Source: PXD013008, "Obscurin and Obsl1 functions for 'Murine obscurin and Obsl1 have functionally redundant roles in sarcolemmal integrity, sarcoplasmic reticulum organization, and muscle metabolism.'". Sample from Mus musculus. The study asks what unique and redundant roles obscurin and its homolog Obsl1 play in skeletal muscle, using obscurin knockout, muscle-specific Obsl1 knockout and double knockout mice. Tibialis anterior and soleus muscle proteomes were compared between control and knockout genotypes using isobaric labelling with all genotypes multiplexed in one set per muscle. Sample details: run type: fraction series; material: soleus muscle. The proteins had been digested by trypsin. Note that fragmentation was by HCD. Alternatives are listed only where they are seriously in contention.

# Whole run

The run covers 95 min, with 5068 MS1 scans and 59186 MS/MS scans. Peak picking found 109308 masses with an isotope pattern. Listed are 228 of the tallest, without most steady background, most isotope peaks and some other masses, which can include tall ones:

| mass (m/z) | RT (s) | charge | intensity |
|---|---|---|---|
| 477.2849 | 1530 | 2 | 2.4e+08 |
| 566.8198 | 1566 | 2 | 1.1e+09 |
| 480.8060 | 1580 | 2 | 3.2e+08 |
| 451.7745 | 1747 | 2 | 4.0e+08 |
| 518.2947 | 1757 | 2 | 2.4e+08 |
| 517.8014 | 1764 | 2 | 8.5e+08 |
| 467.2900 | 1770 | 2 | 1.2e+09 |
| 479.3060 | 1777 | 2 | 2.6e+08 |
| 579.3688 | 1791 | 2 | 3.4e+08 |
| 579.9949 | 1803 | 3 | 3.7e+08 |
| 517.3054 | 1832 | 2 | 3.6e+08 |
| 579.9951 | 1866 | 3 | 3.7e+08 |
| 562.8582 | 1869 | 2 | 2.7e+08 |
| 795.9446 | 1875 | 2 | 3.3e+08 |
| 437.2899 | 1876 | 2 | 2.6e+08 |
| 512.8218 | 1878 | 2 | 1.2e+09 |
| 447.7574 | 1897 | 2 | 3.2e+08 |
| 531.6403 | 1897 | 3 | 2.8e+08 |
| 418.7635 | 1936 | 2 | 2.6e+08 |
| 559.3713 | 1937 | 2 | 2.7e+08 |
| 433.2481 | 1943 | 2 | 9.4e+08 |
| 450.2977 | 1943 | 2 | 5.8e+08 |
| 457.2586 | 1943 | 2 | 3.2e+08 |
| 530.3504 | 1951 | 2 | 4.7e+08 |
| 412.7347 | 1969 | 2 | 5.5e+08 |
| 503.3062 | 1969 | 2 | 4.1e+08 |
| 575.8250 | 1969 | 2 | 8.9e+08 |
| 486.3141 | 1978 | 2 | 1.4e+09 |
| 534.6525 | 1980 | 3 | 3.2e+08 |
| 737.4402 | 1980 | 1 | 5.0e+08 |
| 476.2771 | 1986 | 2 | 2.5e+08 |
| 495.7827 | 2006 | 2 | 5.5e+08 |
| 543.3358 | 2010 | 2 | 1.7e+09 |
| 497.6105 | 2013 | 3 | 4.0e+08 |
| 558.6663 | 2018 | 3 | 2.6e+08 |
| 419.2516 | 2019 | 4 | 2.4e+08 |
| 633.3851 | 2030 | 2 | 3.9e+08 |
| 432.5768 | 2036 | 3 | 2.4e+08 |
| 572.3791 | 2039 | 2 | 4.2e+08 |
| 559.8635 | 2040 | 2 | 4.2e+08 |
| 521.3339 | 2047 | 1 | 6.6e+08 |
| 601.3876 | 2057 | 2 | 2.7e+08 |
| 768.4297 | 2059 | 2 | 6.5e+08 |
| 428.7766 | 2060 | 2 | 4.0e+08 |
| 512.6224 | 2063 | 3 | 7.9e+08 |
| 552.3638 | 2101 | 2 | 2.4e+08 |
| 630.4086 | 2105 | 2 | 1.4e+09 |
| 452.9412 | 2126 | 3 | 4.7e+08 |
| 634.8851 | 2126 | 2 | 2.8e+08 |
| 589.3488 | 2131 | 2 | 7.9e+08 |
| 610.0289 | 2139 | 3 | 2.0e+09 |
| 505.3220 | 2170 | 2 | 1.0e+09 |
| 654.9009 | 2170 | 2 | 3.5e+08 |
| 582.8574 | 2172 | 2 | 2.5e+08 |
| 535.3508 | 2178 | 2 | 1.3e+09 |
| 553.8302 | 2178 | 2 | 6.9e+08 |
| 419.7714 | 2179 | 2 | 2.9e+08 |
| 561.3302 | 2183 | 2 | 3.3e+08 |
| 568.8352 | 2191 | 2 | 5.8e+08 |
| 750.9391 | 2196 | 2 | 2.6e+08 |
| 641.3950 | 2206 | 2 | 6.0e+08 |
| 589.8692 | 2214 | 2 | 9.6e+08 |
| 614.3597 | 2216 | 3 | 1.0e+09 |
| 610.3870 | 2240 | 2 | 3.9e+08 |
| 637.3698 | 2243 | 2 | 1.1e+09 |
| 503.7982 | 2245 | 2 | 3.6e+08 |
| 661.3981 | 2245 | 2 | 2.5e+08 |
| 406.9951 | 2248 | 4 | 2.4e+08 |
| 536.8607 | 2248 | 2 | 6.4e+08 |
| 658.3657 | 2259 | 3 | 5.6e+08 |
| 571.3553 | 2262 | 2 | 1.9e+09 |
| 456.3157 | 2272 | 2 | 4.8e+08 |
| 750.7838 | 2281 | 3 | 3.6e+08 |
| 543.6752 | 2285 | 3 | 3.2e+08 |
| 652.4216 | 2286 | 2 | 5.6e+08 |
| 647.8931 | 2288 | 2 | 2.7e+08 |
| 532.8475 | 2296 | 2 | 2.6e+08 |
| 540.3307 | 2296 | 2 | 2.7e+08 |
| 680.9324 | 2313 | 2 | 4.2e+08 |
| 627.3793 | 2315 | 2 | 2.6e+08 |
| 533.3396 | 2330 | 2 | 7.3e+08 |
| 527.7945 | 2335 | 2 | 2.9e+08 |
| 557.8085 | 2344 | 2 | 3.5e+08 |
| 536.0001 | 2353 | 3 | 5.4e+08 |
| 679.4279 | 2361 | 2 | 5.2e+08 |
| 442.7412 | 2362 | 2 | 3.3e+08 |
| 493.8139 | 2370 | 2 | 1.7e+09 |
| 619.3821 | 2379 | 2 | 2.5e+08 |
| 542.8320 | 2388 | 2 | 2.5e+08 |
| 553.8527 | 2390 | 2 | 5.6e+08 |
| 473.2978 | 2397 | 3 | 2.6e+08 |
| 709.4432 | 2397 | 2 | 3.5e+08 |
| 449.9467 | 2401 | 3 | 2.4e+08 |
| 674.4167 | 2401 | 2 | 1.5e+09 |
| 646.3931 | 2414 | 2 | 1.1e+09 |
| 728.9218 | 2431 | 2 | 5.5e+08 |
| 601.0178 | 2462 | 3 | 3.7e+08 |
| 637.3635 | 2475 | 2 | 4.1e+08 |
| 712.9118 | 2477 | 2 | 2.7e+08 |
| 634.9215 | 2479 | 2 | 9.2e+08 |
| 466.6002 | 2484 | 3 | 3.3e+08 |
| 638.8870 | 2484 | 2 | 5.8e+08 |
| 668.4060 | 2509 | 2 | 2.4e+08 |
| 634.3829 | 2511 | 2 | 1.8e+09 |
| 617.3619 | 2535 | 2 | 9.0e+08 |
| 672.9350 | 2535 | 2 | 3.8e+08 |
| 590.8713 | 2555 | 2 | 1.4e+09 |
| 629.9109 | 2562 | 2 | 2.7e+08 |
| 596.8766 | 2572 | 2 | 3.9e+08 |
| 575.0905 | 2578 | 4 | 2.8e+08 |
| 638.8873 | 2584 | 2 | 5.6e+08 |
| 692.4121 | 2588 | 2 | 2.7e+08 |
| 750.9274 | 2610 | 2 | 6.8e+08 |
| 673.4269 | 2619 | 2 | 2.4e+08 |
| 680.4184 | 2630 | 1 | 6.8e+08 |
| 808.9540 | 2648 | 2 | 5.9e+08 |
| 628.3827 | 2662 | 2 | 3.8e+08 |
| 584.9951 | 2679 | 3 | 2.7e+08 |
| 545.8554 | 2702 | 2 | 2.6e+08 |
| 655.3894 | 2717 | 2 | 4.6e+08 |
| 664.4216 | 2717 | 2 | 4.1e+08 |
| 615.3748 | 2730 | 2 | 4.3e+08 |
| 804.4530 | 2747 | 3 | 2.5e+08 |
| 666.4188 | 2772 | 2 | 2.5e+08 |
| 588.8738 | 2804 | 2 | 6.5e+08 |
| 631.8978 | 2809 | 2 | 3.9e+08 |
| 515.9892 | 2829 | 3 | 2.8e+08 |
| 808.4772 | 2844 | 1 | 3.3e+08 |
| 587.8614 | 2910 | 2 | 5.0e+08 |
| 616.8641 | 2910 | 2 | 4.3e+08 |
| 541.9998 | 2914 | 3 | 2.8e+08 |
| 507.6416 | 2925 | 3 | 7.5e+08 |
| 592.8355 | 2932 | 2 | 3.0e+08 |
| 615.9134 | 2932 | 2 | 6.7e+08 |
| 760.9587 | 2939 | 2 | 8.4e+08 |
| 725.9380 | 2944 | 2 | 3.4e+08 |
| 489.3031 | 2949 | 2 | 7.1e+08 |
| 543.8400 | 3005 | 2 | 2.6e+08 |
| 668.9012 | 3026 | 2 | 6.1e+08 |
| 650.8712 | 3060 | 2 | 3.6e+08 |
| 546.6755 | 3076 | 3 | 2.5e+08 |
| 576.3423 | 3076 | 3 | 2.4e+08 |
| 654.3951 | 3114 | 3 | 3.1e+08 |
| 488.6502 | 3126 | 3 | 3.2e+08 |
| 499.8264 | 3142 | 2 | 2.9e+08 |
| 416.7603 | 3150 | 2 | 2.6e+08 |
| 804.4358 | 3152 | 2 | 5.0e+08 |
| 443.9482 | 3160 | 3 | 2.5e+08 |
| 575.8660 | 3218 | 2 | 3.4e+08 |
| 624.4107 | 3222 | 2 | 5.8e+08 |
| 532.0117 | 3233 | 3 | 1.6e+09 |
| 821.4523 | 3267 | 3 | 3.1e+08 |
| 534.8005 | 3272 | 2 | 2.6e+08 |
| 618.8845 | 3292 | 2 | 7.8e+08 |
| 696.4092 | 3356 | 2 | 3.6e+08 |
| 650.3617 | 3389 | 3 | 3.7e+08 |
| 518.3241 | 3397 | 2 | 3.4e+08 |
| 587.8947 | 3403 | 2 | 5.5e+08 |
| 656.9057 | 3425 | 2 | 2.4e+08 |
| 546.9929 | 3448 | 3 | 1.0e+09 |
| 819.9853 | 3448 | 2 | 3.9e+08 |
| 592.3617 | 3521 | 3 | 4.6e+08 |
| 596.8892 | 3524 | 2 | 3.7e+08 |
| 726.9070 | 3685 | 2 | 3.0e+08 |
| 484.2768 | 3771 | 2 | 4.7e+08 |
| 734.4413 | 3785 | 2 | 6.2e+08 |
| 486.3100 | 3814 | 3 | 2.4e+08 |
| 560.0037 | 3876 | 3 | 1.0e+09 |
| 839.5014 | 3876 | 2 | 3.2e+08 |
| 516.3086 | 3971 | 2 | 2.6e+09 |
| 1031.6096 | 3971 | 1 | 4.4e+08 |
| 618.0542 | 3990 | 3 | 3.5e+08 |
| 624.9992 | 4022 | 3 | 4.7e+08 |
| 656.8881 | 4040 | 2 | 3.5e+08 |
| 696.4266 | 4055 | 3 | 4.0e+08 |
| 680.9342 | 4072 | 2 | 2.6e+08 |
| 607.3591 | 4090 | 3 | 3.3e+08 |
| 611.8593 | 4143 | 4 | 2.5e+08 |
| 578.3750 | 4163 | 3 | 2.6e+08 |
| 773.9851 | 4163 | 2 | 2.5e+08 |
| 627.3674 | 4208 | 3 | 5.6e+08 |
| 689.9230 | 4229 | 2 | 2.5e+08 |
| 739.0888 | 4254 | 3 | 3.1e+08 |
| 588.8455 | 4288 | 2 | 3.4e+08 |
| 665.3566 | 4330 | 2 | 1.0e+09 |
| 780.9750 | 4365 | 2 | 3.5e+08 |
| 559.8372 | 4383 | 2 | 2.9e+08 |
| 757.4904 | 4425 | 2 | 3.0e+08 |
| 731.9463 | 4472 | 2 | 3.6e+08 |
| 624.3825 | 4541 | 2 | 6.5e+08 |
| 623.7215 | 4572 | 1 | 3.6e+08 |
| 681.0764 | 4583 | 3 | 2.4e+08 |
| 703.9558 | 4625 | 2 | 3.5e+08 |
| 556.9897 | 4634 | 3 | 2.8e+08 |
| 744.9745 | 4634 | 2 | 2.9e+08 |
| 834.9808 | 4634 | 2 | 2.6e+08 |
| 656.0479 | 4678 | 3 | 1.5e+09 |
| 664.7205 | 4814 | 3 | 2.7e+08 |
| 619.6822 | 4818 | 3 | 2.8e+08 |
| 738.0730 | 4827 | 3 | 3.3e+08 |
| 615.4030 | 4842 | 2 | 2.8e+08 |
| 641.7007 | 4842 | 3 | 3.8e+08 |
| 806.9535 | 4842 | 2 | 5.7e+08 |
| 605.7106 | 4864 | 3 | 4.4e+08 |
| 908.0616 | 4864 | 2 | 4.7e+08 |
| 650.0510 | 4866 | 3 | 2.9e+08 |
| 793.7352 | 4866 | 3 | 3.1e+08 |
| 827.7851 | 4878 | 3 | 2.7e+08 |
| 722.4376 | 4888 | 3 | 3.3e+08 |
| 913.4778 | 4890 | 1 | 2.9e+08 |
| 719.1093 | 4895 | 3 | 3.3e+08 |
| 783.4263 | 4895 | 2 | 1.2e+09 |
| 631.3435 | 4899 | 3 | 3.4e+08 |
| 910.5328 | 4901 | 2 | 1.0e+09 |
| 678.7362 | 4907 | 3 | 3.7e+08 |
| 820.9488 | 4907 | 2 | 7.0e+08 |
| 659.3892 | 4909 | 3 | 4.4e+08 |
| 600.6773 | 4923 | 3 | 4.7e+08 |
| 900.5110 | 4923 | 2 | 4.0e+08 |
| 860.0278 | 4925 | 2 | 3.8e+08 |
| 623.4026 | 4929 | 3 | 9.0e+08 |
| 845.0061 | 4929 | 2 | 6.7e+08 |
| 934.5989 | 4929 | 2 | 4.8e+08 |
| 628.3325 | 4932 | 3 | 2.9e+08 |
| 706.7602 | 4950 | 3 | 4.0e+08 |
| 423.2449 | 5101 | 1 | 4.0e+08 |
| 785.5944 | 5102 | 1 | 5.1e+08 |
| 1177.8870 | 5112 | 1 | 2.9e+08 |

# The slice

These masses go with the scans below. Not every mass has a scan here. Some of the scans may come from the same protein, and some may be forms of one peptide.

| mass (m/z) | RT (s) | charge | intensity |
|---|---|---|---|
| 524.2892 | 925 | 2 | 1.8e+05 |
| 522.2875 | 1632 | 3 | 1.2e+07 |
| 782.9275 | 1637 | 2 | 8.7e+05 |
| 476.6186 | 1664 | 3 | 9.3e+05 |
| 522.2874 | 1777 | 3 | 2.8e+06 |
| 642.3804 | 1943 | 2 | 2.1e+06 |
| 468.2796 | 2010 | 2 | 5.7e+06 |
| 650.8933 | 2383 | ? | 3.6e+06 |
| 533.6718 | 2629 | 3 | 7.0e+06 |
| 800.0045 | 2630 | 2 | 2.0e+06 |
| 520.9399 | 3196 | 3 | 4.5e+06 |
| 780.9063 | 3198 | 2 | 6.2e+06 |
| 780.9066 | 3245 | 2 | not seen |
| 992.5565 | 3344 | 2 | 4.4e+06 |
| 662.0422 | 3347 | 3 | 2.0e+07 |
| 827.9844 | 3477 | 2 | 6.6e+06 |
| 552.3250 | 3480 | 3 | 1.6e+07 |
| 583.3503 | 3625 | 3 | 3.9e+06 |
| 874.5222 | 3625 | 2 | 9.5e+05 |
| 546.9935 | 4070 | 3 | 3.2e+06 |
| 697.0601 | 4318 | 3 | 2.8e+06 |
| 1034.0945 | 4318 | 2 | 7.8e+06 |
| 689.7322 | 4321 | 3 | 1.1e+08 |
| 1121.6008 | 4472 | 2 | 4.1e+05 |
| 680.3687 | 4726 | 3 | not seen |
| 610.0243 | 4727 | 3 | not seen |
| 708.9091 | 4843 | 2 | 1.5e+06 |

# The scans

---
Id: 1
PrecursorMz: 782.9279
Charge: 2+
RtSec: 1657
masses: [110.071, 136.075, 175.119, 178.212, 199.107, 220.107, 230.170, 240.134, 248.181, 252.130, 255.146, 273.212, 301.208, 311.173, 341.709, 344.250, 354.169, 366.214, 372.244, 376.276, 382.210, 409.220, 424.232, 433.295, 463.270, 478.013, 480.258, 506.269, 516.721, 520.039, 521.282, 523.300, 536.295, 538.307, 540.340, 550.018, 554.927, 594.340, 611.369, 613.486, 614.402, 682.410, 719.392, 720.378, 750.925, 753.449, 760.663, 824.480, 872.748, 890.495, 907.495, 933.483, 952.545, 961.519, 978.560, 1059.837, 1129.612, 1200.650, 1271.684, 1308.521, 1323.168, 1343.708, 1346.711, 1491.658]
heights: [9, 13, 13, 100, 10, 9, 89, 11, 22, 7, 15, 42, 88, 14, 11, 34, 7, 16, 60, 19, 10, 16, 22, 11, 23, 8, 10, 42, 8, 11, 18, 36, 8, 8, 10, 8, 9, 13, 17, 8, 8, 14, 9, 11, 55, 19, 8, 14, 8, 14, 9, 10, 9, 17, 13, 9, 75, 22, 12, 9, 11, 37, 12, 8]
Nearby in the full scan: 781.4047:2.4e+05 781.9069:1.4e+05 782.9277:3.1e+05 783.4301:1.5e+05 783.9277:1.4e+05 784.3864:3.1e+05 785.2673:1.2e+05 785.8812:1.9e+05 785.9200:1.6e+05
Peptide: [TMT6plex]-AAPAAAAAM[Oxidation]APPGPR
Estimated probability: 99%
Runners-up: none in contention
Protein: Dihydrolipoyllysine-residue acetyltransferase component of pyruvate dehydrogenase complex, mitochondrial (Dlat, Q8BMF4)
Peak assignments: 175.119 (y1 +R); 523.300 (y5); 594.340 (y6 +A); 301.208 (b1 +[TMT6plex]-A); 372.244 (b2 +A); 540.340 (b4 +PA); 611.369 (b5 +A); 682.410 (b6 +A); 753.449 (b7 +A); 824.480 (b8 +A); 255.146 (y2-NH3); 409.220 (y4-NH3); 506.269 (y5-NH3); 961.519 (y11-CH4SO); 1129.612 (y13-CH4SO); 1200.650 (y14-CH4SO); 978.560 (b10-CH4SO); 273.212 (a1); 344.250 (a2); 750.925 (prec-CH4SO(2+)); 240.134 (APA internal); 311.173 (APAA internal); 382.210 (PAAAA internal); 230.170 (whole tag)

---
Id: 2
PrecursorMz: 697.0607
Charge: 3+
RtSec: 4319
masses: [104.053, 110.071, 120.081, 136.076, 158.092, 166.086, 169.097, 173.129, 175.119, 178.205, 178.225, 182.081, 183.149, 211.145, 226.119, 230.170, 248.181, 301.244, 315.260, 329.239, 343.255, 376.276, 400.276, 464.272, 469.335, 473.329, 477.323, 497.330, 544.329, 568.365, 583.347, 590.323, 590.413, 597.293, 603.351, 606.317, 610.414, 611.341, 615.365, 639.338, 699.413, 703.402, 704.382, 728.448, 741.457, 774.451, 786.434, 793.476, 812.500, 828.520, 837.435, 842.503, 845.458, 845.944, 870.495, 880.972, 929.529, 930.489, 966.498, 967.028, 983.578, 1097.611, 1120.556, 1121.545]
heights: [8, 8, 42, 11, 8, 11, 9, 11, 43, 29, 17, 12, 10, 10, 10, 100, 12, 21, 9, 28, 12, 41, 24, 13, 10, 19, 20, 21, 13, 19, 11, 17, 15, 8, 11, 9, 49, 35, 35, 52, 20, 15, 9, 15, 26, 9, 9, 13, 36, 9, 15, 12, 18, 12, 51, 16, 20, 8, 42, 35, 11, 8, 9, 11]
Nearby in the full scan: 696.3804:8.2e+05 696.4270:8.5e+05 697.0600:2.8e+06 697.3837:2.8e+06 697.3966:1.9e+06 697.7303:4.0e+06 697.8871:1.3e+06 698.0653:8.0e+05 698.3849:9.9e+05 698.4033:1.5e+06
Peptide: [TMT6plex]-VAPAPAGVFTDIPISNIR + a sodium ion in place of a proton (+21.982 Da) (site open)
Estimated probability: 40%
Runners-up: none in contention
Protein: Dihydrolipoyllysine-residue acetyltransferase component of pyruvate dehydrogenase complex, mitochondrial (Dlat, Q8BMF4), if the peptide is right
Peak assignments: 175.119 (y1 +R); 699.413 (y6); 812.500 (y7 +I); 845.458 (y16(2+)); 880.972 (y17(2+) +A); 329.239 (b1 +[TMT6plex]-V); 400.276 (b2 +A); 497.330 (b3 +P); 568.365 (b4 +A); 793.476 (b7 +PAG); 158.092 (y1-NH3); 301.244 (a1); 469.335 (a3); 226.119 (PAG internal); 120.081 (imm. F); 230.170 (whole tag)

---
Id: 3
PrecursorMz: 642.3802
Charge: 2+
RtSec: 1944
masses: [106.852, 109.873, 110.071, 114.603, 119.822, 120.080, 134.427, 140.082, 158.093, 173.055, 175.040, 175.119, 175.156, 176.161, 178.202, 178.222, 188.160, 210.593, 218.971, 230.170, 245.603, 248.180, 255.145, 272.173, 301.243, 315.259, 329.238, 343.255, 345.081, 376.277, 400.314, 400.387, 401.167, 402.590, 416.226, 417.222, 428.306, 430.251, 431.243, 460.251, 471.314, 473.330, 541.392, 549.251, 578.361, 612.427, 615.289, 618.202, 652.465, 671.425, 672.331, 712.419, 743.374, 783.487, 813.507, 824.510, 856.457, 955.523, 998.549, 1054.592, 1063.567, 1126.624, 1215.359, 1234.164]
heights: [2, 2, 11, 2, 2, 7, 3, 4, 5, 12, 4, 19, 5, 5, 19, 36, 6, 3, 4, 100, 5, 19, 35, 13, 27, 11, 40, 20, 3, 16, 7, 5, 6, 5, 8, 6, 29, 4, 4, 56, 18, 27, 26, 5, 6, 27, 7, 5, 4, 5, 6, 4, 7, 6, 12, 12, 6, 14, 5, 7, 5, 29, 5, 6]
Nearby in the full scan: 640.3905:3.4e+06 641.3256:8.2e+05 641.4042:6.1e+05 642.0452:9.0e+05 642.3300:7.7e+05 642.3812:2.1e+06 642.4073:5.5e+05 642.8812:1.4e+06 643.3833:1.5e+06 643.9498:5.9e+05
Peptide: [TMT6plex]-VVIAPDTSPR
Estimated probability: 99%
Runners-up: none in contention
Protein: S-formylglutathione hydrolase (Esd, Q9R0P3)
Peak assignments: 175.119 (y1 +R); 272.173 (y2 +P); 460.251 (y4 +TS); 672.331 (y6 +PD); 743.374 (y7 +A); 856.457 (y8 +I); 955.523 (y9 +V); 329.238 (b1 +[TMT6plex]-V); 428.306 (b2 +V); 541.392 (b3 +I); 612.427 (b4 +A); 824.510 (b6 +PD); 158.093 (y1-NH3); 255.145 (y2-NH3); 301.243 (a1); 400.314 (a2); 401.167 (PDTS internal); 230.170 (whole tag)

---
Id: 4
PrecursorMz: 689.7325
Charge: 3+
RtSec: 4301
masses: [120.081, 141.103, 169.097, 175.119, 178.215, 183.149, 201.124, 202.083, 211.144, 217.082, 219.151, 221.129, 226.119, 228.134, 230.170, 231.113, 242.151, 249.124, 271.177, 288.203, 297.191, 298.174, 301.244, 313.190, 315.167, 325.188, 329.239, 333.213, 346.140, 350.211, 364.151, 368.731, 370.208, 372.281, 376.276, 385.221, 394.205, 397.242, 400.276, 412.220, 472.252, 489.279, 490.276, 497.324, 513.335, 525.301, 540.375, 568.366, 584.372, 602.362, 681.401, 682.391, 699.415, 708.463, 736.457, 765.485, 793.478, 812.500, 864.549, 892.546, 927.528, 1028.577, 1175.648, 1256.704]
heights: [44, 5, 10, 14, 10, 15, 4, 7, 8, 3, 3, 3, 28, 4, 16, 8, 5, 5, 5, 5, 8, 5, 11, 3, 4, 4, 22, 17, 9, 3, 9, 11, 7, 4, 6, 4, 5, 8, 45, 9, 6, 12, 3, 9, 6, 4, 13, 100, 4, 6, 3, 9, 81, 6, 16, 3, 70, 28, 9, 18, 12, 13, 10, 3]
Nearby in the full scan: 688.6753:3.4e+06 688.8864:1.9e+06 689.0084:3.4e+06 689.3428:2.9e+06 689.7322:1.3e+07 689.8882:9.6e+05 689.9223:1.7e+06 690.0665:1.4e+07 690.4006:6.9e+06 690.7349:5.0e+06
Peptide: [TMT6plex]-VAPAPAGVFTDIPISNIR
Estimated probability: 99%
Runners-up: none in contention
Protein: Dihydrolipoyllysine-residue acetyltransferase component of pyruvate dehydrogenase complex, mitochondrial (Dlat, Q8BMF4)
Peak assignments: 175.119 (y1 +R); 288.203 (y2 +I); 489.279 (y4 +SN); 602.362 (y5 +I); 699.415 (y6 +P); 350.211 (y6(2+)); 812.500 (y7 +I); 927.528 (y8 +D); 1028.577 (y9 +T); 1175.648 (y10 +F); 329.239 (b1 +[TMT6plex]-V); 400.276 (b2 +A); 497.324 (b3 +P); 568.366 (b4 +A); 736.457 (b6 +PA); 793.478 (b7 +G); 892.546 (b8 +V); 271.177 (y2-NH3); 385.221 (y3-NH3); 472.252 (y4-NH3); 681.401 (y6-H2O); 682.391 (y6-NH3); 1256.704 (y11-H2O); 301.244 (a1); 372.281 (a2); 540.375 (a4); 708.463 (a6); 765.485 (a7); 864.549 (a8); 141.103 (AP-CO internal); 169.097 (AP internal); 183.149 (IP-CO internal); 201.124 (IS internal); 202.083 (SN internal); 211.144 (IP internal); 217.082 (TD internal); 221.129 (FT-CO internal); 226.119 (PAG internal); 228.134 (NI internal); 231.113 (FT-H2O internal); 249.124 (FT internal); 298.174 (PIS internal); 315.167 (ISN internal); 325.188 (PAGV internal); 346.140 (FTD-H2O internal); 364.151 (FTD internal); 412.220 (PISN internal); 525.301 (PISNI internal); 120.081 (imm. F); 230.170 (whole tag)

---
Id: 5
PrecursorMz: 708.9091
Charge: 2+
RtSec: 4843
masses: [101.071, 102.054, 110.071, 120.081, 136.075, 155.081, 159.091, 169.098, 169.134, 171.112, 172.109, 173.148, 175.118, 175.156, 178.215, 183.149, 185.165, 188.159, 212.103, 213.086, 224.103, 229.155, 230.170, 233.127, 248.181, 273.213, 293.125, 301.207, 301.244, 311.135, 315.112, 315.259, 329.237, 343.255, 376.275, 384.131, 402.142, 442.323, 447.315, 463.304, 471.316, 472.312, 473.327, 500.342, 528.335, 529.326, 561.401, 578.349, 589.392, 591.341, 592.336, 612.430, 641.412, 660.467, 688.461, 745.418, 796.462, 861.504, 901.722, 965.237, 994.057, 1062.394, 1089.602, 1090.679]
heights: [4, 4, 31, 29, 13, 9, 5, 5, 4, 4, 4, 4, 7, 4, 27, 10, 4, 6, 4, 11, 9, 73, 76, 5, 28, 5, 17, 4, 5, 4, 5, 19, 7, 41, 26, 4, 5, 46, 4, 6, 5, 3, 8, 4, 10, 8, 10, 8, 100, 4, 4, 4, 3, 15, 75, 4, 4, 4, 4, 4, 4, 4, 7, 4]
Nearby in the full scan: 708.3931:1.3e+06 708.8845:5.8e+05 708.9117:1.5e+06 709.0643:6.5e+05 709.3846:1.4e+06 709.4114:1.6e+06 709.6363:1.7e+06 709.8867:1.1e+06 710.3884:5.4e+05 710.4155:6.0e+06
Peptide: [TMT6plex]-IVFVPGC[Carbamidomethyl]SVPL
Estimated probability: 95%
Runners-up: none in contention
Protein: Arginine--tRNA ligase, cytoplasmic (Rars1, Q9D0I9)
Peak assignments: 229.155 (y2 +PL); 343.255 (b1 +[TMT6plex]-I); 442.323 (b2 +V); 589.392 (b3 +F); 688.461 (b4 +V); 1089.602 (b8); 315.259 (a1); 561.401 (a3); 660.467 (a4); 155.081 (PG internal); 315.112 (PGC[Carbamidomethyl] internal); 402.142 (PGC[Carbamidomethyl]S internal); 120.081 (imm. F); 230.170 (whole tag)

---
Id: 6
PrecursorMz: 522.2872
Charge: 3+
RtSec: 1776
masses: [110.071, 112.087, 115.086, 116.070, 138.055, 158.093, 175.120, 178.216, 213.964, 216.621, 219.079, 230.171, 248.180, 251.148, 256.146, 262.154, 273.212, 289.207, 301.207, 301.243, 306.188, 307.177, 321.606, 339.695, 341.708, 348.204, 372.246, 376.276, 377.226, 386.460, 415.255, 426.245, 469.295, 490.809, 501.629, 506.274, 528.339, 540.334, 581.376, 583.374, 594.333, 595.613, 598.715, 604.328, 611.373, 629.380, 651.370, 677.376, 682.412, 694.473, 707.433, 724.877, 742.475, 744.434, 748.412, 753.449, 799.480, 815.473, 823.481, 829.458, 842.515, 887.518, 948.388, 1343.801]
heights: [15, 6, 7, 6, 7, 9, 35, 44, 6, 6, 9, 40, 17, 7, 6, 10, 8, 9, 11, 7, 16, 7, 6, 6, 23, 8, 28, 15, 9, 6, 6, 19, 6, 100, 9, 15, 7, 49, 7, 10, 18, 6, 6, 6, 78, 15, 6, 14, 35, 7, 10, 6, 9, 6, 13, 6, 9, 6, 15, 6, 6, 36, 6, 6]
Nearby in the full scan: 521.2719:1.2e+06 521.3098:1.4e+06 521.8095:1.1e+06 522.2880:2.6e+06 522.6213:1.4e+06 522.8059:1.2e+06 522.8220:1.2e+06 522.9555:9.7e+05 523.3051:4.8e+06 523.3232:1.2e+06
Same neutral mass as scan 1, at another charge, but 2 min later. Shared peaks include that scan's b1, b2, b4, b5, b6, b7, y1 and y6.
Peptide: [TMT6plex]-AAPAAAAAM[Oxidation]APPGPR
Estimated probability: 99%
Runners-up: none in contention
Protein: Dihydrolipoyllysine-residue acetyltransferase component of pyruvate dehydrogenase complex, mitochondrial (Dlat, Q8BMF4)
Peak assignments: 175.120 (y1 +R); 426.245 (y4 +PGP); 262.154 (y5(2+) +P); 594.333 (y6 +A); 301.207 (b1 +[TMT6plex]-A); 372.246 (b2 +A); 469.295 (b3 +P); 540.334 (b4 +A); 611.373 (b5 +A); 682.412 (b6 +A); 753.449 (b7 +A); 158.093 (y1-NH3); 506.274 (y5-NH3); 677.376 (y7-CH4SO); 748.412 (y8-CH4SO); 273.212 (a1); 583.374 (a5); 112.087 (imm. R-NH3); 230.171 (whole tag)

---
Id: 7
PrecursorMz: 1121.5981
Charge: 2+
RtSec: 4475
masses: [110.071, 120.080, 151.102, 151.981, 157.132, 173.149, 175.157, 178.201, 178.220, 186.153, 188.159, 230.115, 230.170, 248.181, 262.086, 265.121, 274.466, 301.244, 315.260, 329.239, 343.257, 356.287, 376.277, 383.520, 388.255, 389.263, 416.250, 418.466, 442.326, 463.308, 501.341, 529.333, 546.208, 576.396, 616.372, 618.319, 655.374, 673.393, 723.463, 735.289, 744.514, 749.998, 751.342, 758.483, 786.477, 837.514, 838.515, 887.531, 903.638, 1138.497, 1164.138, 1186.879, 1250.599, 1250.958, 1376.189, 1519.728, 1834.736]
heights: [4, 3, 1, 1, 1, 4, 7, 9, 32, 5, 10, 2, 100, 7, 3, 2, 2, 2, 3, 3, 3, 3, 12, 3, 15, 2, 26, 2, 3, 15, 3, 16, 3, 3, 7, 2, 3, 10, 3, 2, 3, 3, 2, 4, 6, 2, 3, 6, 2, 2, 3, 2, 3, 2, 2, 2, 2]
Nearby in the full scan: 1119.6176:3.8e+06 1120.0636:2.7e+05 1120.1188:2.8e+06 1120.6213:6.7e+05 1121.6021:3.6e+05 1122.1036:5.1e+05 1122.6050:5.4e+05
Peptide: [TMT6plex]-WLSGLTC[Carbamidomethyl]TEQNFISK[TMT6plex]
Estimated probability: 99%
Runners-up: none in contention
Protein: S-formylglutathione hydrolase (Esd, Q9R0P3)
Peak assignments: 376.277 (y1 +K[TMT6plex]); 463.308 (y2 +S); 576.396 (y3 +I); 723.463 (y4 +F); 837.514 (y5 +N); 416.250 (b1 +[TMT6plex]-W); 529.333 (b2 +L); 616.372 (b3 +S); 673.393 (b4 +G); 786.477 (b5 +L); 887.531 (b6 +T); 1519.728 (b11); 655.374 (b4-H2O); 388.255 (a1); 501.341 (a2); 758.483 (a5); 120.080 (imm. F); 230.170 (whole tag)

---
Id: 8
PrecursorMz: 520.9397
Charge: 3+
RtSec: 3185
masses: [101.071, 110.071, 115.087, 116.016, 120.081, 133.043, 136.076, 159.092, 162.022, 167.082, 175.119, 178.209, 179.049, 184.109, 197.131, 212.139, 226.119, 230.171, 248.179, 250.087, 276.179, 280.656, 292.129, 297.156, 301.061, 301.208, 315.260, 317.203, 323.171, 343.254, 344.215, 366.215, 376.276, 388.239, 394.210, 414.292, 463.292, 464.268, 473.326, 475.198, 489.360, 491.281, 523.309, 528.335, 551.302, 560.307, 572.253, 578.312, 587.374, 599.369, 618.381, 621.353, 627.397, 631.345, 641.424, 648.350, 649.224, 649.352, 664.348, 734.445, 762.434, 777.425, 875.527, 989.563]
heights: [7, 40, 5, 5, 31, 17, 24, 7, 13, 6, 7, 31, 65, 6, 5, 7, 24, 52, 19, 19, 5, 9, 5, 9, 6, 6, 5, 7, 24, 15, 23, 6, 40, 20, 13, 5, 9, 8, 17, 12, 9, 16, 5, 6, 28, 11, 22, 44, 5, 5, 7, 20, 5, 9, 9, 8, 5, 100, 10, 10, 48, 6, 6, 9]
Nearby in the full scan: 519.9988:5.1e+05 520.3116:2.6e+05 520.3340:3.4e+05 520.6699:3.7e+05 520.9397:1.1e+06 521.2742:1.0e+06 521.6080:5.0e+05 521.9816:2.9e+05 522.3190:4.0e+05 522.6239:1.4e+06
Peptide: [TMT6plex]-NFSAIINPPQAC[Carbamidomethyl]
Estimated probability: 99%
Runners-up: none in contention
Protein: Dihydrolipoyllysine-residue acetyltransferase component of pyruvate dehydrogenase complex, mitochondrial (Dlat, Q8BMF4)
Peak assignments: 179.049 (y1 +C[Carbamidomethyl]); 250.087 (y2 +A); 475.198 (y4 +PQ); 572.253 (y5 +P); 344.215 (b1 +[TMT6plex]-N); 491.281 (b2 +F); 578.312 (b3 +S); 649.352 (b4 +A); 762.434 (b5 +I); 875.527 (b6 +I); 989.563 (b7 +N); 560.307 (b3-H2O); 631.345 (b4-H2O); 463.292 (a2); 621.353 (a4); 734.445 (a5); 226.119 (PQ internal); 297.156 (PQA internal); 323.171 (PPQ internal); 394.210 (PPQA internal); 101.071 (imm. Q); 120.081 (imm. F); 133.043 (imm. C(cam)); 230.171 (whole tag)

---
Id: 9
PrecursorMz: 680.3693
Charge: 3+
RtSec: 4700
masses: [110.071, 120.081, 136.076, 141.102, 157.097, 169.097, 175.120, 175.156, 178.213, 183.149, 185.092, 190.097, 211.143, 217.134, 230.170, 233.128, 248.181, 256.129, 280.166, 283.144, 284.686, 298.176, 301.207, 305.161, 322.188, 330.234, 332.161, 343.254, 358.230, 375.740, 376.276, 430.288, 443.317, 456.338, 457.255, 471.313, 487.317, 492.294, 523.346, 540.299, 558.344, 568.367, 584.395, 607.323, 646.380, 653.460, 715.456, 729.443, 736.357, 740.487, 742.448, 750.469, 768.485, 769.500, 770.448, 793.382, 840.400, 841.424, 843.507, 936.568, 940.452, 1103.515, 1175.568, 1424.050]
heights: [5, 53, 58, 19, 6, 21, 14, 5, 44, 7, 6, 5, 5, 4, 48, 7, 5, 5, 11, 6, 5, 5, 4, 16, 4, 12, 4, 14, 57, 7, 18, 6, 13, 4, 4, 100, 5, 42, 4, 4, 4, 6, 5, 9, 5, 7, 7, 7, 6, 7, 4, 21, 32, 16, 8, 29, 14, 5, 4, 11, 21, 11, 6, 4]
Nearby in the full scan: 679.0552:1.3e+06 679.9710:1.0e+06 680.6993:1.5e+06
Peptide: [TMT6plex]-QLPLSPAYFGEDGIFR
Estimated probability: 90%
Runners-up: none in contention
Protein: Pre-B-cell leukemia transcription factor-interacting protein 1 (Pbxip1, Q3TVI8)
Peak assignments: 175.120 (y1 +R); 322.188 (y2 +F); 492.294 (y4 +GI); 607.323 (y5 +D); 736.357 (y6 +E); 793.382 (y7 +G); 940.452 (y8 +F); 1103.515 (y9 +Y); 841.424 (y15(2+)); 358.230 (b1 +[TMT6plex]-Q); 471.313 (b2 +L); 568.367 (b3 +P); 768.485 (b5 +LS); 936.568 (b7 +PA); 305.161 (y2-NH3); 750.469 (b5-H2O); 330.234 (a1); 443.317 (a2); 740.487 (a5); 141.102 (PA-CO internal); 157.097 (SP-CO internal); 169.097 (PA internal); 183.149 (LP-CO internal); 185.092 (SP internal); 211.143 (LP internal); 256.129 (SPA internal); 280.166 (PLS-H2O internal); 298.176 (PLS internal); 332.161 (PAY internal); 120.081 (imm. F); 136.076 (imm. Y); 230.170 (whole tag)

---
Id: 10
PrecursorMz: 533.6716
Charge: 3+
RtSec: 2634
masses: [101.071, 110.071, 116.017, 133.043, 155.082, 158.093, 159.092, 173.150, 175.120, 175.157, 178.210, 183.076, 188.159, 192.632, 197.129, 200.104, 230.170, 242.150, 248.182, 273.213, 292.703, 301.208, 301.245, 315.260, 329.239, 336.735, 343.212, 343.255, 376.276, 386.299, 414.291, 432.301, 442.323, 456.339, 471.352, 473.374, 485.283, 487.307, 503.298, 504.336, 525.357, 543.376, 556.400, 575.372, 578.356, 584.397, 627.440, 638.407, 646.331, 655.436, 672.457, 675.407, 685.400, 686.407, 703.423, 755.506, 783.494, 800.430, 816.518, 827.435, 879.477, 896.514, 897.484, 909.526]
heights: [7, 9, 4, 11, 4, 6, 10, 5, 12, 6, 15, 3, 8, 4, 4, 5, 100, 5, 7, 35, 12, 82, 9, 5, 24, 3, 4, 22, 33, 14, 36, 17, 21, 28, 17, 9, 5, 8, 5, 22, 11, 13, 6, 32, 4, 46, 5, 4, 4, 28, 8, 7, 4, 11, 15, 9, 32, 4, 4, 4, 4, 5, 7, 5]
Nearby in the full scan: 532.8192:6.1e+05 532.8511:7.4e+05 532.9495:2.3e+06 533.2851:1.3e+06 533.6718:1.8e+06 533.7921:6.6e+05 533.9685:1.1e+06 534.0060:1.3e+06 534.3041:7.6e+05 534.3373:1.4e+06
Peptide: [TMT6plex]-LLQAQLQAQK[TMT6plex]
Estimated probability: 99%
Runners-up: none in contention
Protein: Pre-B-cell leukemia transcription factor-interacting protein 1 (Pbxip1, Q3TVI8)
Peak assignments: 376.276 (y1 +K[TMT6plex]); 504.336 (y2 +Q); 575.372 (y3 +A); 816.518 (y5 +LQ); 343.255 (b1 +[TMT6plex]-L); 456.339 (b2 +L); 584.397 (b3 +Q); 655.436 (b4 +A); 783.494 (b5 +Q); 487.307 (y2-NH3); 686.407 (y4-NH3); 638.407 (b4-NH3); 315.260 (a1); 556.400 (a3); 627.440 (a4); 101.071 (imm. Q); 230.170 (whole tag)

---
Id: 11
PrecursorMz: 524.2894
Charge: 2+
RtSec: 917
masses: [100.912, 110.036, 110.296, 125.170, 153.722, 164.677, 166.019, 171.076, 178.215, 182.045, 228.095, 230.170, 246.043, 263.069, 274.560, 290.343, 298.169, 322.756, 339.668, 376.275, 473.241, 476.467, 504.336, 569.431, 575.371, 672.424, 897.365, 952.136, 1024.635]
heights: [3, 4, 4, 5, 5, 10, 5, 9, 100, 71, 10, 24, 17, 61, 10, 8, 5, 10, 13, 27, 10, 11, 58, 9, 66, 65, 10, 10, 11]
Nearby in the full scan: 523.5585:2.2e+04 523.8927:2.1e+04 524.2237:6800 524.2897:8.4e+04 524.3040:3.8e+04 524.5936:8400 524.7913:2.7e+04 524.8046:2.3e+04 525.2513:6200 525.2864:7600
Peptide: no confident match

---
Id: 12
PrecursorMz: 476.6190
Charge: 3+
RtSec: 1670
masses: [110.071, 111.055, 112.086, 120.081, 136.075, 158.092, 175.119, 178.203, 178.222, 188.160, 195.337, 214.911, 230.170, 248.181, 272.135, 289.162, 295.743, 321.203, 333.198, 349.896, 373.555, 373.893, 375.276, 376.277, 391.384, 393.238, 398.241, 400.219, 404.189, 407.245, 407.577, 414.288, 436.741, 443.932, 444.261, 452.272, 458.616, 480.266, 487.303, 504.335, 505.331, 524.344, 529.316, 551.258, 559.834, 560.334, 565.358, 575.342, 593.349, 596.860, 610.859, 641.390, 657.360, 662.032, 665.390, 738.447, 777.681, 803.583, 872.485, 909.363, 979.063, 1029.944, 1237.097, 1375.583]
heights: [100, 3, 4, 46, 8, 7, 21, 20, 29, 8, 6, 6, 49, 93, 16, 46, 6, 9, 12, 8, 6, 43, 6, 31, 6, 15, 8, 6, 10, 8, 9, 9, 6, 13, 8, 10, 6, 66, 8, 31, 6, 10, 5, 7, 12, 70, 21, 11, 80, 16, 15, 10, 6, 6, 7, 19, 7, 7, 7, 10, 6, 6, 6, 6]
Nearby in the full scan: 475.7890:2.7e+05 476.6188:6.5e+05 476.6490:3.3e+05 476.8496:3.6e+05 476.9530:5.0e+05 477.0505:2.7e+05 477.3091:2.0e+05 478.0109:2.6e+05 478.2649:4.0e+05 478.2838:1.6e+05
Peptide: [TMT6plex]-YSLPPHQK[TMT6plex]
Estimated probability: 99%
Runners-up: none in contention
Protein: Dihydrolipoyllysine-residue acetyltransferase component of pyruvate dehydrogenase complex, mitochondrial (Dlat, Q8BMF4)
Peak assignments: 376.277 (y1 +K[TMT6plex]); 504.335 (y2 +Q); 641.390 (y3 +H); 321.203 (y3(2+)); 738.447 (y4 +P); 393.238 (b1 +[TMT6plex]-Y); 480.266 (b2 +S); 593.349 (b3 +L); 487.303 (y2-NH3); 575.342 (b3-H2O); 452.272 (a2); 565.358 (a3); 110.071 (imm. H); 136.075 (imm. Y); 230.170 (whole tag)

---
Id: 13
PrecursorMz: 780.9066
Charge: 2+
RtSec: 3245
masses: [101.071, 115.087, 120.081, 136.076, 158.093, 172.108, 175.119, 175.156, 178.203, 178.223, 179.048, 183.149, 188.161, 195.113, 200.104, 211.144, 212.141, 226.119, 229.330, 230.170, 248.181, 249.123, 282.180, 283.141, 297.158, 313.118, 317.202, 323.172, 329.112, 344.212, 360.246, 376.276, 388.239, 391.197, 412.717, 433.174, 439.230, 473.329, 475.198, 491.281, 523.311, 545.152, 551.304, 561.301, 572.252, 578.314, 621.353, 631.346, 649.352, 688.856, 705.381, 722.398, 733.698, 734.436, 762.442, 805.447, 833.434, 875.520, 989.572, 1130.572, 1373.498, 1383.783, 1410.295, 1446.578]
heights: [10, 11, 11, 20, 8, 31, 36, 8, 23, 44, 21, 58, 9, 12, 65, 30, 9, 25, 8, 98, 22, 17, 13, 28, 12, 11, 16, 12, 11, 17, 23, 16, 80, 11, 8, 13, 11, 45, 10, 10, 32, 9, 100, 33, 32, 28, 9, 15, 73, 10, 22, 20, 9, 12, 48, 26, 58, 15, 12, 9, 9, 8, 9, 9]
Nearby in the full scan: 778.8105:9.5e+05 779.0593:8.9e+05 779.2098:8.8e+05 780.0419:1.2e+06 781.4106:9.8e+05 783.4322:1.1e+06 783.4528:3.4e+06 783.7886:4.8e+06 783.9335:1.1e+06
The same neutral mass as scan 8, at another charge. Recurring here: that scan's b3, b4, b5, b6, b7, y1, y4 and y5.
Peptide: [TMT6plex]-NFSAIINPPQAC[Carbamidomethyl]
Estimated probability: 99%
Runners-up: none in contention
Protein: Dihydrolipoyllysine-residue acetyltransferase component of pyruvate dehydrogenase complex, mitochondrial (Dlat, Q8BMF4)
Peak assignments: 179.048 (y1 +C[Carbamidomethyl]); 475.198 (y4 +PQA); 572.252 (y5 +P); 344.212 (b1 +[TMT6plex]-N); 491.281 (b2 +F); 578.314 (b3 +S); 649.352 (b4 +A); 762.442 (b5 +I); 875.520 (b6 +I); 989.572 (b7 +N); 631.346 (b4-H2O); 621.353 (a4); 101.071 (imm. Q); 120.081 (imm. F); 230.170 (whole tag)

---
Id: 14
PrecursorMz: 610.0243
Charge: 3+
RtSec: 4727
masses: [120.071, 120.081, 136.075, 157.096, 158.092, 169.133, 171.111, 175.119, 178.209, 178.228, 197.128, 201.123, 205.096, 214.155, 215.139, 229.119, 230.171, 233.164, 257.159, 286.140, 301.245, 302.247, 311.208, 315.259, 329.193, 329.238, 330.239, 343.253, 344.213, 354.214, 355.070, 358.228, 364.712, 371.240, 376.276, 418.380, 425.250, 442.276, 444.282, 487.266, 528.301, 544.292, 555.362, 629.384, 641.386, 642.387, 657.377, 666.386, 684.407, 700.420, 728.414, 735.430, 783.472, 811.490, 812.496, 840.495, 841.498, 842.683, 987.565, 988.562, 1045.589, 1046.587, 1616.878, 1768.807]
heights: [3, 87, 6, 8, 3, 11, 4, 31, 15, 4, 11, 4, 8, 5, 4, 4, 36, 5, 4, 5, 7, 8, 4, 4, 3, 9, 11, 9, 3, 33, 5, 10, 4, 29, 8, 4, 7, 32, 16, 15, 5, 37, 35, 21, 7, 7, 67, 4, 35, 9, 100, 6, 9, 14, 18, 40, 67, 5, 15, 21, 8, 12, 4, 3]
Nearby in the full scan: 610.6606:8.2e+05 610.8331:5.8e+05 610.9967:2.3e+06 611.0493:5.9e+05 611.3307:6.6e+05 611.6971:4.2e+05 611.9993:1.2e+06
Peptide: [TMT6plex]-QEGLALFGVELAPVR
Estimated probability: 99%
Runners-up: none in contention
Protein: Pre-B-cell leukemia transcription factor-interacting protein 1 (Pbxip1, Q3TVI8)
Peak assignments: 175.119 (y1 +R); 371.240 (y3 +PV); 442.276 (y4 +A); 555.362 (y5 +L); 684.407 (y6 +E); 783.472 (y7 +V); 840.495 (y8 +G); 987.565 (y9 +F); 358.228 (b1 +[TMT6plex]-Q); 487.266 (b2 +E); 544.292 (b3 +G); 657.377 (b4 +L); 728.414 (b5 +A); 841.498 (b6 +L); 988.562 (b7 +F); 1045.589 (b8 +G); 158.092 (y1-NH3); 257.159 (y2-NH3); 354.214 (y3-NH3); 425.250 (y4-NH3); 666.386 (y6-H2O); 629.384 (a4); 700.420 (a5); 157.096 (GV internal); 169.133 (PV-CO internal); 171.111 (GL internal); 197.128 (PV internal); 201.123 (VE-CO internal); 205.096 (FG internal); 229.119 (VE internal); 286.140 (GVE internal); 120.081 (imm. F); 230.171 (whole tag)

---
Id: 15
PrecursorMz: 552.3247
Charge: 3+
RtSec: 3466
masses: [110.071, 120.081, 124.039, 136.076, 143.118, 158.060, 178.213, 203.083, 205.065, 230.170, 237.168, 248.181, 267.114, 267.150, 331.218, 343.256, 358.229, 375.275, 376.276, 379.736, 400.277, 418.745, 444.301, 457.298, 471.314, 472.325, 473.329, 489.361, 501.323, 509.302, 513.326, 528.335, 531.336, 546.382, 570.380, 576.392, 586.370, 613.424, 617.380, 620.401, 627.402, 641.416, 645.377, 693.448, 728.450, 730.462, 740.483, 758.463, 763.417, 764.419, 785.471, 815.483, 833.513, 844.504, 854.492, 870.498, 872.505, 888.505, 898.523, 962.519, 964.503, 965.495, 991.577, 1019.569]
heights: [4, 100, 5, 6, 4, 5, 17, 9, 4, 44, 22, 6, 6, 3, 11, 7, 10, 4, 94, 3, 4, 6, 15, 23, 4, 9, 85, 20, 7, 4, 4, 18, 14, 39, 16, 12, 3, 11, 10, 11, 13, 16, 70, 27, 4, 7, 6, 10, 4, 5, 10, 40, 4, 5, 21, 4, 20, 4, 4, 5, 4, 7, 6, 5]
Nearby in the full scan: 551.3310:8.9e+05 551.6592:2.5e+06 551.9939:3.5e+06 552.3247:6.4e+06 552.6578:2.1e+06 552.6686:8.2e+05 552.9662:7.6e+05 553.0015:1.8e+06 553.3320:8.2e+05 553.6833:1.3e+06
Peptide: [TMT6plex]-TISNLGM[Oxidation]FGIK[TMT6plex]
Estimated probability: 99%
Runners-up: none in contention
Protein: Dihydrolipoyllysine-residue acetyltransferase component of pyruvate dehydrogenase complex, mitochondrial (Dlat, Q8BMF4)
Peak assignments: 376.276 (y1 +K[TMT6plex]); 489.361 (y2 +I); 546.382 (y3 +G); 693.448 (y4 +F); 331.218 (b1 +[TMT6plex]-T); 444.301 (b2 +I); 531.336 (b3 +S); 645.377 (b4 +N); 758.463 (b5 +L); 815.483 (b6 +G); 962.519 (b7 +M[Oxidation]); 833.513 (y6-CH4SO); 513.326 (b3-H2O); 898.523 (b7-CH4SO); 617.380 (a4); 730.462 (a5); 205.065 (GM[Oxidation] internal); 120.081 (imm. F); 230.170 (whole tag)

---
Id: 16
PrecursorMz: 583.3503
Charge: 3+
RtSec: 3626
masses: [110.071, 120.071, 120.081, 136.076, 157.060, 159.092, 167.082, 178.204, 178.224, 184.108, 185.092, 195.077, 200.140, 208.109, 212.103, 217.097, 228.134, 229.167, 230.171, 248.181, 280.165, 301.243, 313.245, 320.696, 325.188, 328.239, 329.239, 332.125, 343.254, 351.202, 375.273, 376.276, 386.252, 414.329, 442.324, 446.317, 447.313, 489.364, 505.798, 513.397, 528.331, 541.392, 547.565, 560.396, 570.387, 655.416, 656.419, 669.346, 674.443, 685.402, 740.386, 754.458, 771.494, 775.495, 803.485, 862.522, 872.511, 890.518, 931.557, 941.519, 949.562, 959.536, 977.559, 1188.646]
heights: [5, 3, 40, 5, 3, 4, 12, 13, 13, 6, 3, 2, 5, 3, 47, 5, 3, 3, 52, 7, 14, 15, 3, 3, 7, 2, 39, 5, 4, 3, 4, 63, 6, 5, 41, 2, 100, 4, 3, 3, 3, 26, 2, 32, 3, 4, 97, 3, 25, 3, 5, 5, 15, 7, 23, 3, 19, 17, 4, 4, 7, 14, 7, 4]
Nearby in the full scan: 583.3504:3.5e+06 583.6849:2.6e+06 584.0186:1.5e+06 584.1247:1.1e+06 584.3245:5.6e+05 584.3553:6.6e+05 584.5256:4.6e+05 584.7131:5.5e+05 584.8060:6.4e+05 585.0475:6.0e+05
Peptide: [TMT6plex]-VIVDFSSPNIAK[TMT6plex]
Estimated probability: 99%
Runners-up: none in contention
Protein: Arginine--tRNA ligase, cytoplasmic (Rars1, Q9D0I9)
Peak assignments: 376.276 (y1 +K[TMT6plex]); 447.313 (y2 +A); 560.396 (y3 +I); 674.443 (y4 +N); 771.494 (y5 +P); 386.252 (y5(2+)); 329.239 (b1 +[TMT6plex]-V); 442.324 (b2 +I); 541.392 (b3 +V); 656.419 (b4 +D); 803.485 (b5 +F); 890.518 (b6 +S); 977.559 (b7 +S); 1188.646 (b9 +PN); 872.511 (b6-H2O); 959.536 (b7-H2O); 301.243 (a1); 414.329 (a2); 513.397 (a3); 775.495 (a5); 862.522 (a6); 949.562 (a7); 167.082 (SP-H2O internal); 184.108 (PN-CO internal); 185.092 (SP internal); 200.140 (NI-CO internal); 212.103 (PN internal); 228.134 (NI internal); 325.188 (PNI internal); 120.081 (imm. F); 230.171 (whole tag)

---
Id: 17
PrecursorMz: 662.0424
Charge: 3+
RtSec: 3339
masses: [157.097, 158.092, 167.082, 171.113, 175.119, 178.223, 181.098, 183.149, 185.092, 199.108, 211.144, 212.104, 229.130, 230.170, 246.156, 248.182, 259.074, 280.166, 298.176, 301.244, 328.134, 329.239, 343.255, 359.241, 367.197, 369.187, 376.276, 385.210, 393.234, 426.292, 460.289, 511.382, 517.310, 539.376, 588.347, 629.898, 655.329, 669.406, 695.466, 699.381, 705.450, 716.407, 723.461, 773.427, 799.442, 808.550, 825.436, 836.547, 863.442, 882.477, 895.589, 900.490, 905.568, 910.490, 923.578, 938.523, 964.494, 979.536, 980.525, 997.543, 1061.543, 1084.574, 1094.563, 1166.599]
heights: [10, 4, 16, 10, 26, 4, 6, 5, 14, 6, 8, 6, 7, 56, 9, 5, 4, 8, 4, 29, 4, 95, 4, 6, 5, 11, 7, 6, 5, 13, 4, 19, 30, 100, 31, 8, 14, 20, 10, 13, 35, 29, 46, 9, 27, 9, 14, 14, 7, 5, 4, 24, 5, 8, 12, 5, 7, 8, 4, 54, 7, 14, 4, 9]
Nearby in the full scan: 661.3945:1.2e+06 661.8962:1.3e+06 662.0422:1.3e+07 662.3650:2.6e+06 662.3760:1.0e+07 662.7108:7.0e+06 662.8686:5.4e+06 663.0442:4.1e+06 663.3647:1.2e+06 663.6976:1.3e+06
Peptide: [TMT6plex]-VPLPSLSPTM[Oxidation]QAGTIAR
Estimated probability: 99%
Runners-up: none in contention
Protein: Dihydrolipoyllysine-residue acetyltransferase component of pyruvate dehydrogenase complex, mitochondrial (Dlat, Q8BMF4)
Peak assignments: 175.119 (y1 +R); 246.156 (y2 +A); 359.241 (y3 +I); 460.289 (y4 +T); 517.310 (y5 +G); 588.347 (y6 +A); 716.407 (y7 +Q); 863.442 (y8 +M[Oxidation]); 964.494 (y9 +T); 1061.543 (y10 +P); 329.239 (b1 +[TMT6plex]-V); 426.292 (b2 +P); 539.376 (b3 +L); 723.461 (b5 +PS); 836.547 (b6 +L); 923.578 (b7 +S); 158.092 (y1-NH3); 229.130 (y2-NH3); 699.381 (y7-NH3); 799.442 (y8-CH4SO); 900.490 (y9-CH4SO); 997.543 (y10-CH4SO); 1084.574 (y11-CH4SO); 705.450 (b5-H2O); 905.568 (b7-H2O); 301.244 (a1); 511.382 (a3); 695.466 (a5); 808.550 (a6); 157.097 (PS-CO internal); 167.082 (PS-H2O internal); 171.113 (PT-CO internal); 181.098 (PT-H2O internal); 183.149 (PL-CO internal); 185.092 (PS internal); 199.108 (PT internal); 211.144 (PL internal); 280.166 (LPS-H2O internal); 298.176 (LPS internal); 385.210 (PSLS internal); 230.170 (whole tag)
Probably co-isolated: [TMT6plex]-YFDLGLPNR (2+), giving 655.329 (b3); 669.406 (y6); 825.436 (b5); 938.523 (b6)

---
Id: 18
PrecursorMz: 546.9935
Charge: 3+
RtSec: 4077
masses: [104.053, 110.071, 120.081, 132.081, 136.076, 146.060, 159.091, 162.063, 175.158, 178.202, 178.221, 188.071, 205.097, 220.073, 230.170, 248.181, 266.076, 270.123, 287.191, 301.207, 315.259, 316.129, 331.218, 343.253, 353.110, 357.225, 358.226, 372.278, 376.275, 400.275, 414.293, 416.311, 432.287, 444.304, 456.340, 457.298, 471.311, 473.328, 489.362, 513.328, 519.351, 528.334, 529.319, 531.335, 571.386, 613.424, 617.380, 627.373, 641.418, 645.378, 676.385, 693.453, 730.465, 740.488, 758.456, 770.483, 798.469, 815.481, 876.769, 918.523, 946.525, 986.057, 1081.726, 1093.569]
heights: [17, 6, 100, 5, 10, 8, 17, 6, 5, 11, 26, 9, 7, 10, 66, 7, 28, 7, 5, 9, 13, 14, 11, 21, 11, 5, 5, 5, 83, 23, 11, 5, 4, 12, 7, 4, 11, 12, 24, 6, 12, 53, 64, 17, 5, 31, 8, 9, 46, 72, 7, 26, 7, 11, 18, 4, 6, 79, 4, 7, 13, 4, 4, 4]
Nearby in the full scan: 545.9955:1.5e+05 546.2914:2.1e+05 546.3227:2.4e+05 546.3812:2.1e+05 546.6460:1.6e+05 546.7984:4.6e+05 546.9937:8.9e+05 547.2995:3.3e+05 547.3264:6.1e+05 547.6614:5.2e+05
Relative to scan 15, this peptide measures about 15.99 Da lighter. The peaks in common include scan 15's b2, b3, b4, b5, b6, y1, y2 and y4. Shifted by that mass: that scan's b7 to 946.525.
Peptide: [TMT6plex]-TISNLGMFGIK[TMT6plex]
Estimated probability: 99%
Runners-up: none in contention
Protein: Dihydrolipoyllysine-residue acetyltransferase component of pyruvate dehydrogenase complex, mitochondrial (Dlat, Q8BMF4)
Peak assignments: 376.275 (y1 +K[TMT6plex]); 489.362 (y2 +I); 693.453 (y4 +FG); 331.218 (b1 +[TMT6plex]-T); 444.304 (b2 +I); 531.335 (b3 +S); 645.378 (b4 +N); 758.456 (b5 +L); 815.481 (b6 +G); 946.525 (b7 +M); 513.328 (b3-H2O); 627.373 (b4-H2O); 798.469 (b6-NH3); 416.311 (a2); 617.380 (a4); 730.465 (a5); 918.523 (a7); 205.097 (FG internal); 104.053 (imm. M); 120.081 (imm. F); 230.170 (whole tag)

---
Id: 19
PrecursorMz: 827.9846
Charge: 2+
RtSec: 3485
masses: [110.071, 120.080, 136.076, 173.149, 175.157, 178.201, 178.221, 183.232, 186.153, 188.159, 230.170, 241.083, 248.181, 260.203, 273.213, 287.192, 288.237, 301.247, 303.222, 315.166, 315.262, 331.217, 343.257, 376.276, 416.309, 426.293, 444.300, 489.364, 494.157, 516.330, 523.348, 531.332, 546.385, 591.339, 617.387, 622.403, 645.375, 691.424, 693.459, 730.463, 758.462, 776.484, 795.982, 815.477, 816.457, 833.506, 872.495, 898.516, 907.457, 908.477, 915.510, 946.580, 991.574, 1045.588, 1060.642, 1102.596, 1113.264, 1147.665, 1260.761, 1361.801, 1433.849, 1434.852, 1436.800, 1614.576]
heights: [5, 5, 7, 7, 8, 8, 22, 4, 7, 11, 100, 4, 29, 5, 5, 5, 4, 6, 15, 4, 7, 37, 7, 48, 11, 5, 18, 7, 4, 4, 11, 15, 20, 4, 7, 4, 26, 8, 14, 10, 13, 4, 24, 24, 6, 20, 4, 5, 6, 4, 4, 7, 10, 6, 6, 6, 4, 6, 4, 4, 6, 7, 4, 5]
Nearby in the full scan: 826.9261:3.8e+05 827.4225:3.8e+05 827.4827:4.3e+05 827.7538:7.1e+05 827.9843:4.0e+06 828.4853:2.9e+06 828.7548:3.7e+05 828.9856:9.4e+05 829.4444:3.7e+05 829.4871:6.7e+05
Same neutral mass as scan 15, at another charge and at about the same time. The peaks in common include that scan's b3, b4, b5, b6, y1, y2, y3 and y4.
Peptide: [TMT6plex]-TISNLGM[Oxidation]FGIK[TMT6plex]
Estimated probability: 99%
Runners-up: none in contention
Protein: Dihydrolipoyllysine-residue acetyltransferase component of pyruvate dehydrogenase complex, mitochondrial (Dlat, Q8BMF4)
Peak assignments: 376.276 (y1 +K[TMT6plex]); 489.364 (y2 +I); 546.385 (y3 +G); 693.459 (y4 +F); 331.217 (b1 +[TMT6plex]-T); 444.300 (b2 +I); 531.332 (b3 +S); 645.375 (b4 +N); 758.462 (b5 +L); 815.477 (b6 +G); 776.484 (y5-CH4SO); 833.506 (y6-CH4SO); 1147.665 (y9-CH4SO); 426.293 (b2-H2O); 898.516 (b7-CH4SO); 1045.588 (b8-CH4SO); 303.222 (a1); 416.309 (a2); 730.463 (a5); 795.982 (prec-CH4SO(2+)); 315.166 (ISN internal); 120.080 (imm. F); 230.170 (whole tag)

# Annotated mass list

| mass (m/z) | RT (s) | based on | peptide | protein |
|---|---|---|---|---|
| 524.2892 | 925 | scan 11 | unassigned | - |
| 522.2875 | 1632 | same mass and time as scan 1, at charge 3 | [TMT6plex]-AAPAAAAAM[Oxidation]APPGPR | Dlat |
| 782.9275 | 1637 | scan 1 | [TMT6plex]-AAPAAAAAM[Oxidation]APPGPR | Dlat |
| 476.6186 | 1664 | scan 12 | [TMT6plex]-YSLPPHQK[TMT6plex] | Dlat |
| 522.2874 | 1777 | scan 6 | [TMT6plex]-AAPAAAAAM[Oxidation]APPGPR | Dlat |
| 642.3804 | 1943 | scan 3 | [TMT6plex]-VVIAPDTSPR | Esd |
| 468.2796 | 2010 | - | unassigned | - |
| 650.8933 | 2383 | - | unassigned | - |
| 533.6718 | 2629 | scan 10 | [TMT6plex]-LLQAQLQAQK[TMT6plex] | Pbxip1 |
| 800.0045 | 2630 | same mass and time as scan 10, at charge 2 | [TMT6plex]-LLQAQLQAQK[TMT6plex] | Pbxip1 |
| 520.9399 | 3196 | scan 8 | [TMT6plex]-NFSAIINPPQAC[Carbamidomethyl] | Dlat |
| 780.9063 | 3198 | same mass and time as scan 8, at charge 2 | [TMT6plex]-NFSAIINPPQAC[Carbamidomethyl] | Dlat |
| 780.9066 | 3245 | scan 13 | [TMT6plex]-NFSAIINPPQAC[Carbamidomethyl] | Dlat |
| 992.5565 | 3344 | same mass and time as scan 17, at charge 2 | [TMT6plex]-VPLPSLSPTM[Oxidation]QAGTIAR | Dlat |
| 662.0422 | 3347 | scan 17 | [TMT6plex]-VPLPSLSPTM[Oxidation]QAGTIAR | Dlat |
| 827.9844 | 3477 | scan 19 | [TMT6plex]-TISNLGM[Oxidation]FGIK[TMT6plex] | Dlat |
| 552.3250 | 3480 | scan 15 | [TMT6plex]-TISNLGM[Oxidation]FGIK[TMT6plex] | Dlat |
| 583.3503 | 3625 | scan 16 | [TMT6plex]-VIVDFSSPNIAK[TMT6plex] | Rars1 |
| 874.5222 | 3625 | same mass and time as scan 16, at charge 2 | [TMT6plex]-VIVDFSSPNIAK[TMT6plex] | Rars1 |
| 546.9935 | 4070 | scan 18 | [TMT6plex]-TISNLGMFGIK[TMT6plex] | Dlat |
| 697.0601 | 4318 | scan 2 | [TMT6plex]-VAPAPAGVFTDIPISNIR with a sodium ion in place of a proton (+21.982 Da); the site is not settled (only a guess) | Dlat, if the peptide is right |
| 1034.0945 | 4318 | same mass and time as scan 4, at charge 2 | [TMT6plex]-VAPAPAGVFTDIPISNIR | Dlat |
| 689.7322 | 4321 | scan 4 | [TMT6plex]-VAPAPAGVFTDIPISNIR | Dlat |
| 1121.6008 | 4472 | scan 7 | [TMT6plex]-WLSGLTC[Carbamidomethyl]TEQNFISK[TMT6plex] | Esd |
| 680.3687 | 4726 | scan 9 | [TMT6plex]-QLPLSPAYFGEDGIFR | Pbxip1 |
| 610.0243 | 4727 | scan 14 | [TMT6plex]-QEGLALFGVELAPVR | Pbxip1 |
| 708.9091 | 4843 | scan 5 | [TMT6plex]-IVFVPGC[Carbamidomethyl]SVPL | Rars1 |

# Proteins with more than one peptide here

- Scans 1, 4, 6, 8, 12, 13, 15, 17, 18 and 19: 6 peptides of Dihydrolipoyllysine-residue acetyltransferase component of pyruvate dehydrogenase complex, mitochondrial (Dlat, Q8BMF4). These scans cover residues 85-109, 392-424 and 559-581 of its 642 residues. Scan 2 may belong here too.
- Scans 3 and 7: 2 peptides of S-formylglutathione hydrolase (Esd, Q9R0P3). These scans cover residues 50-64 and 77-86 of its 282 residues.
- Scans 5 and 16: 2 peptides of Arginine--tRNA ligase, cytoplasmic (Rars1, Q9D0I9). These scans cover residues 194-205 and 363-373 of its 660 residues.
- Scans 9, 10 and 14: 3 peptides of Pre-B-cell leukemia transcription factor-interacting protein 1 (Pbxip1, Q3TVI8). These scans cover residues 284-293, 593-607 and 631-646 of its 727 residues.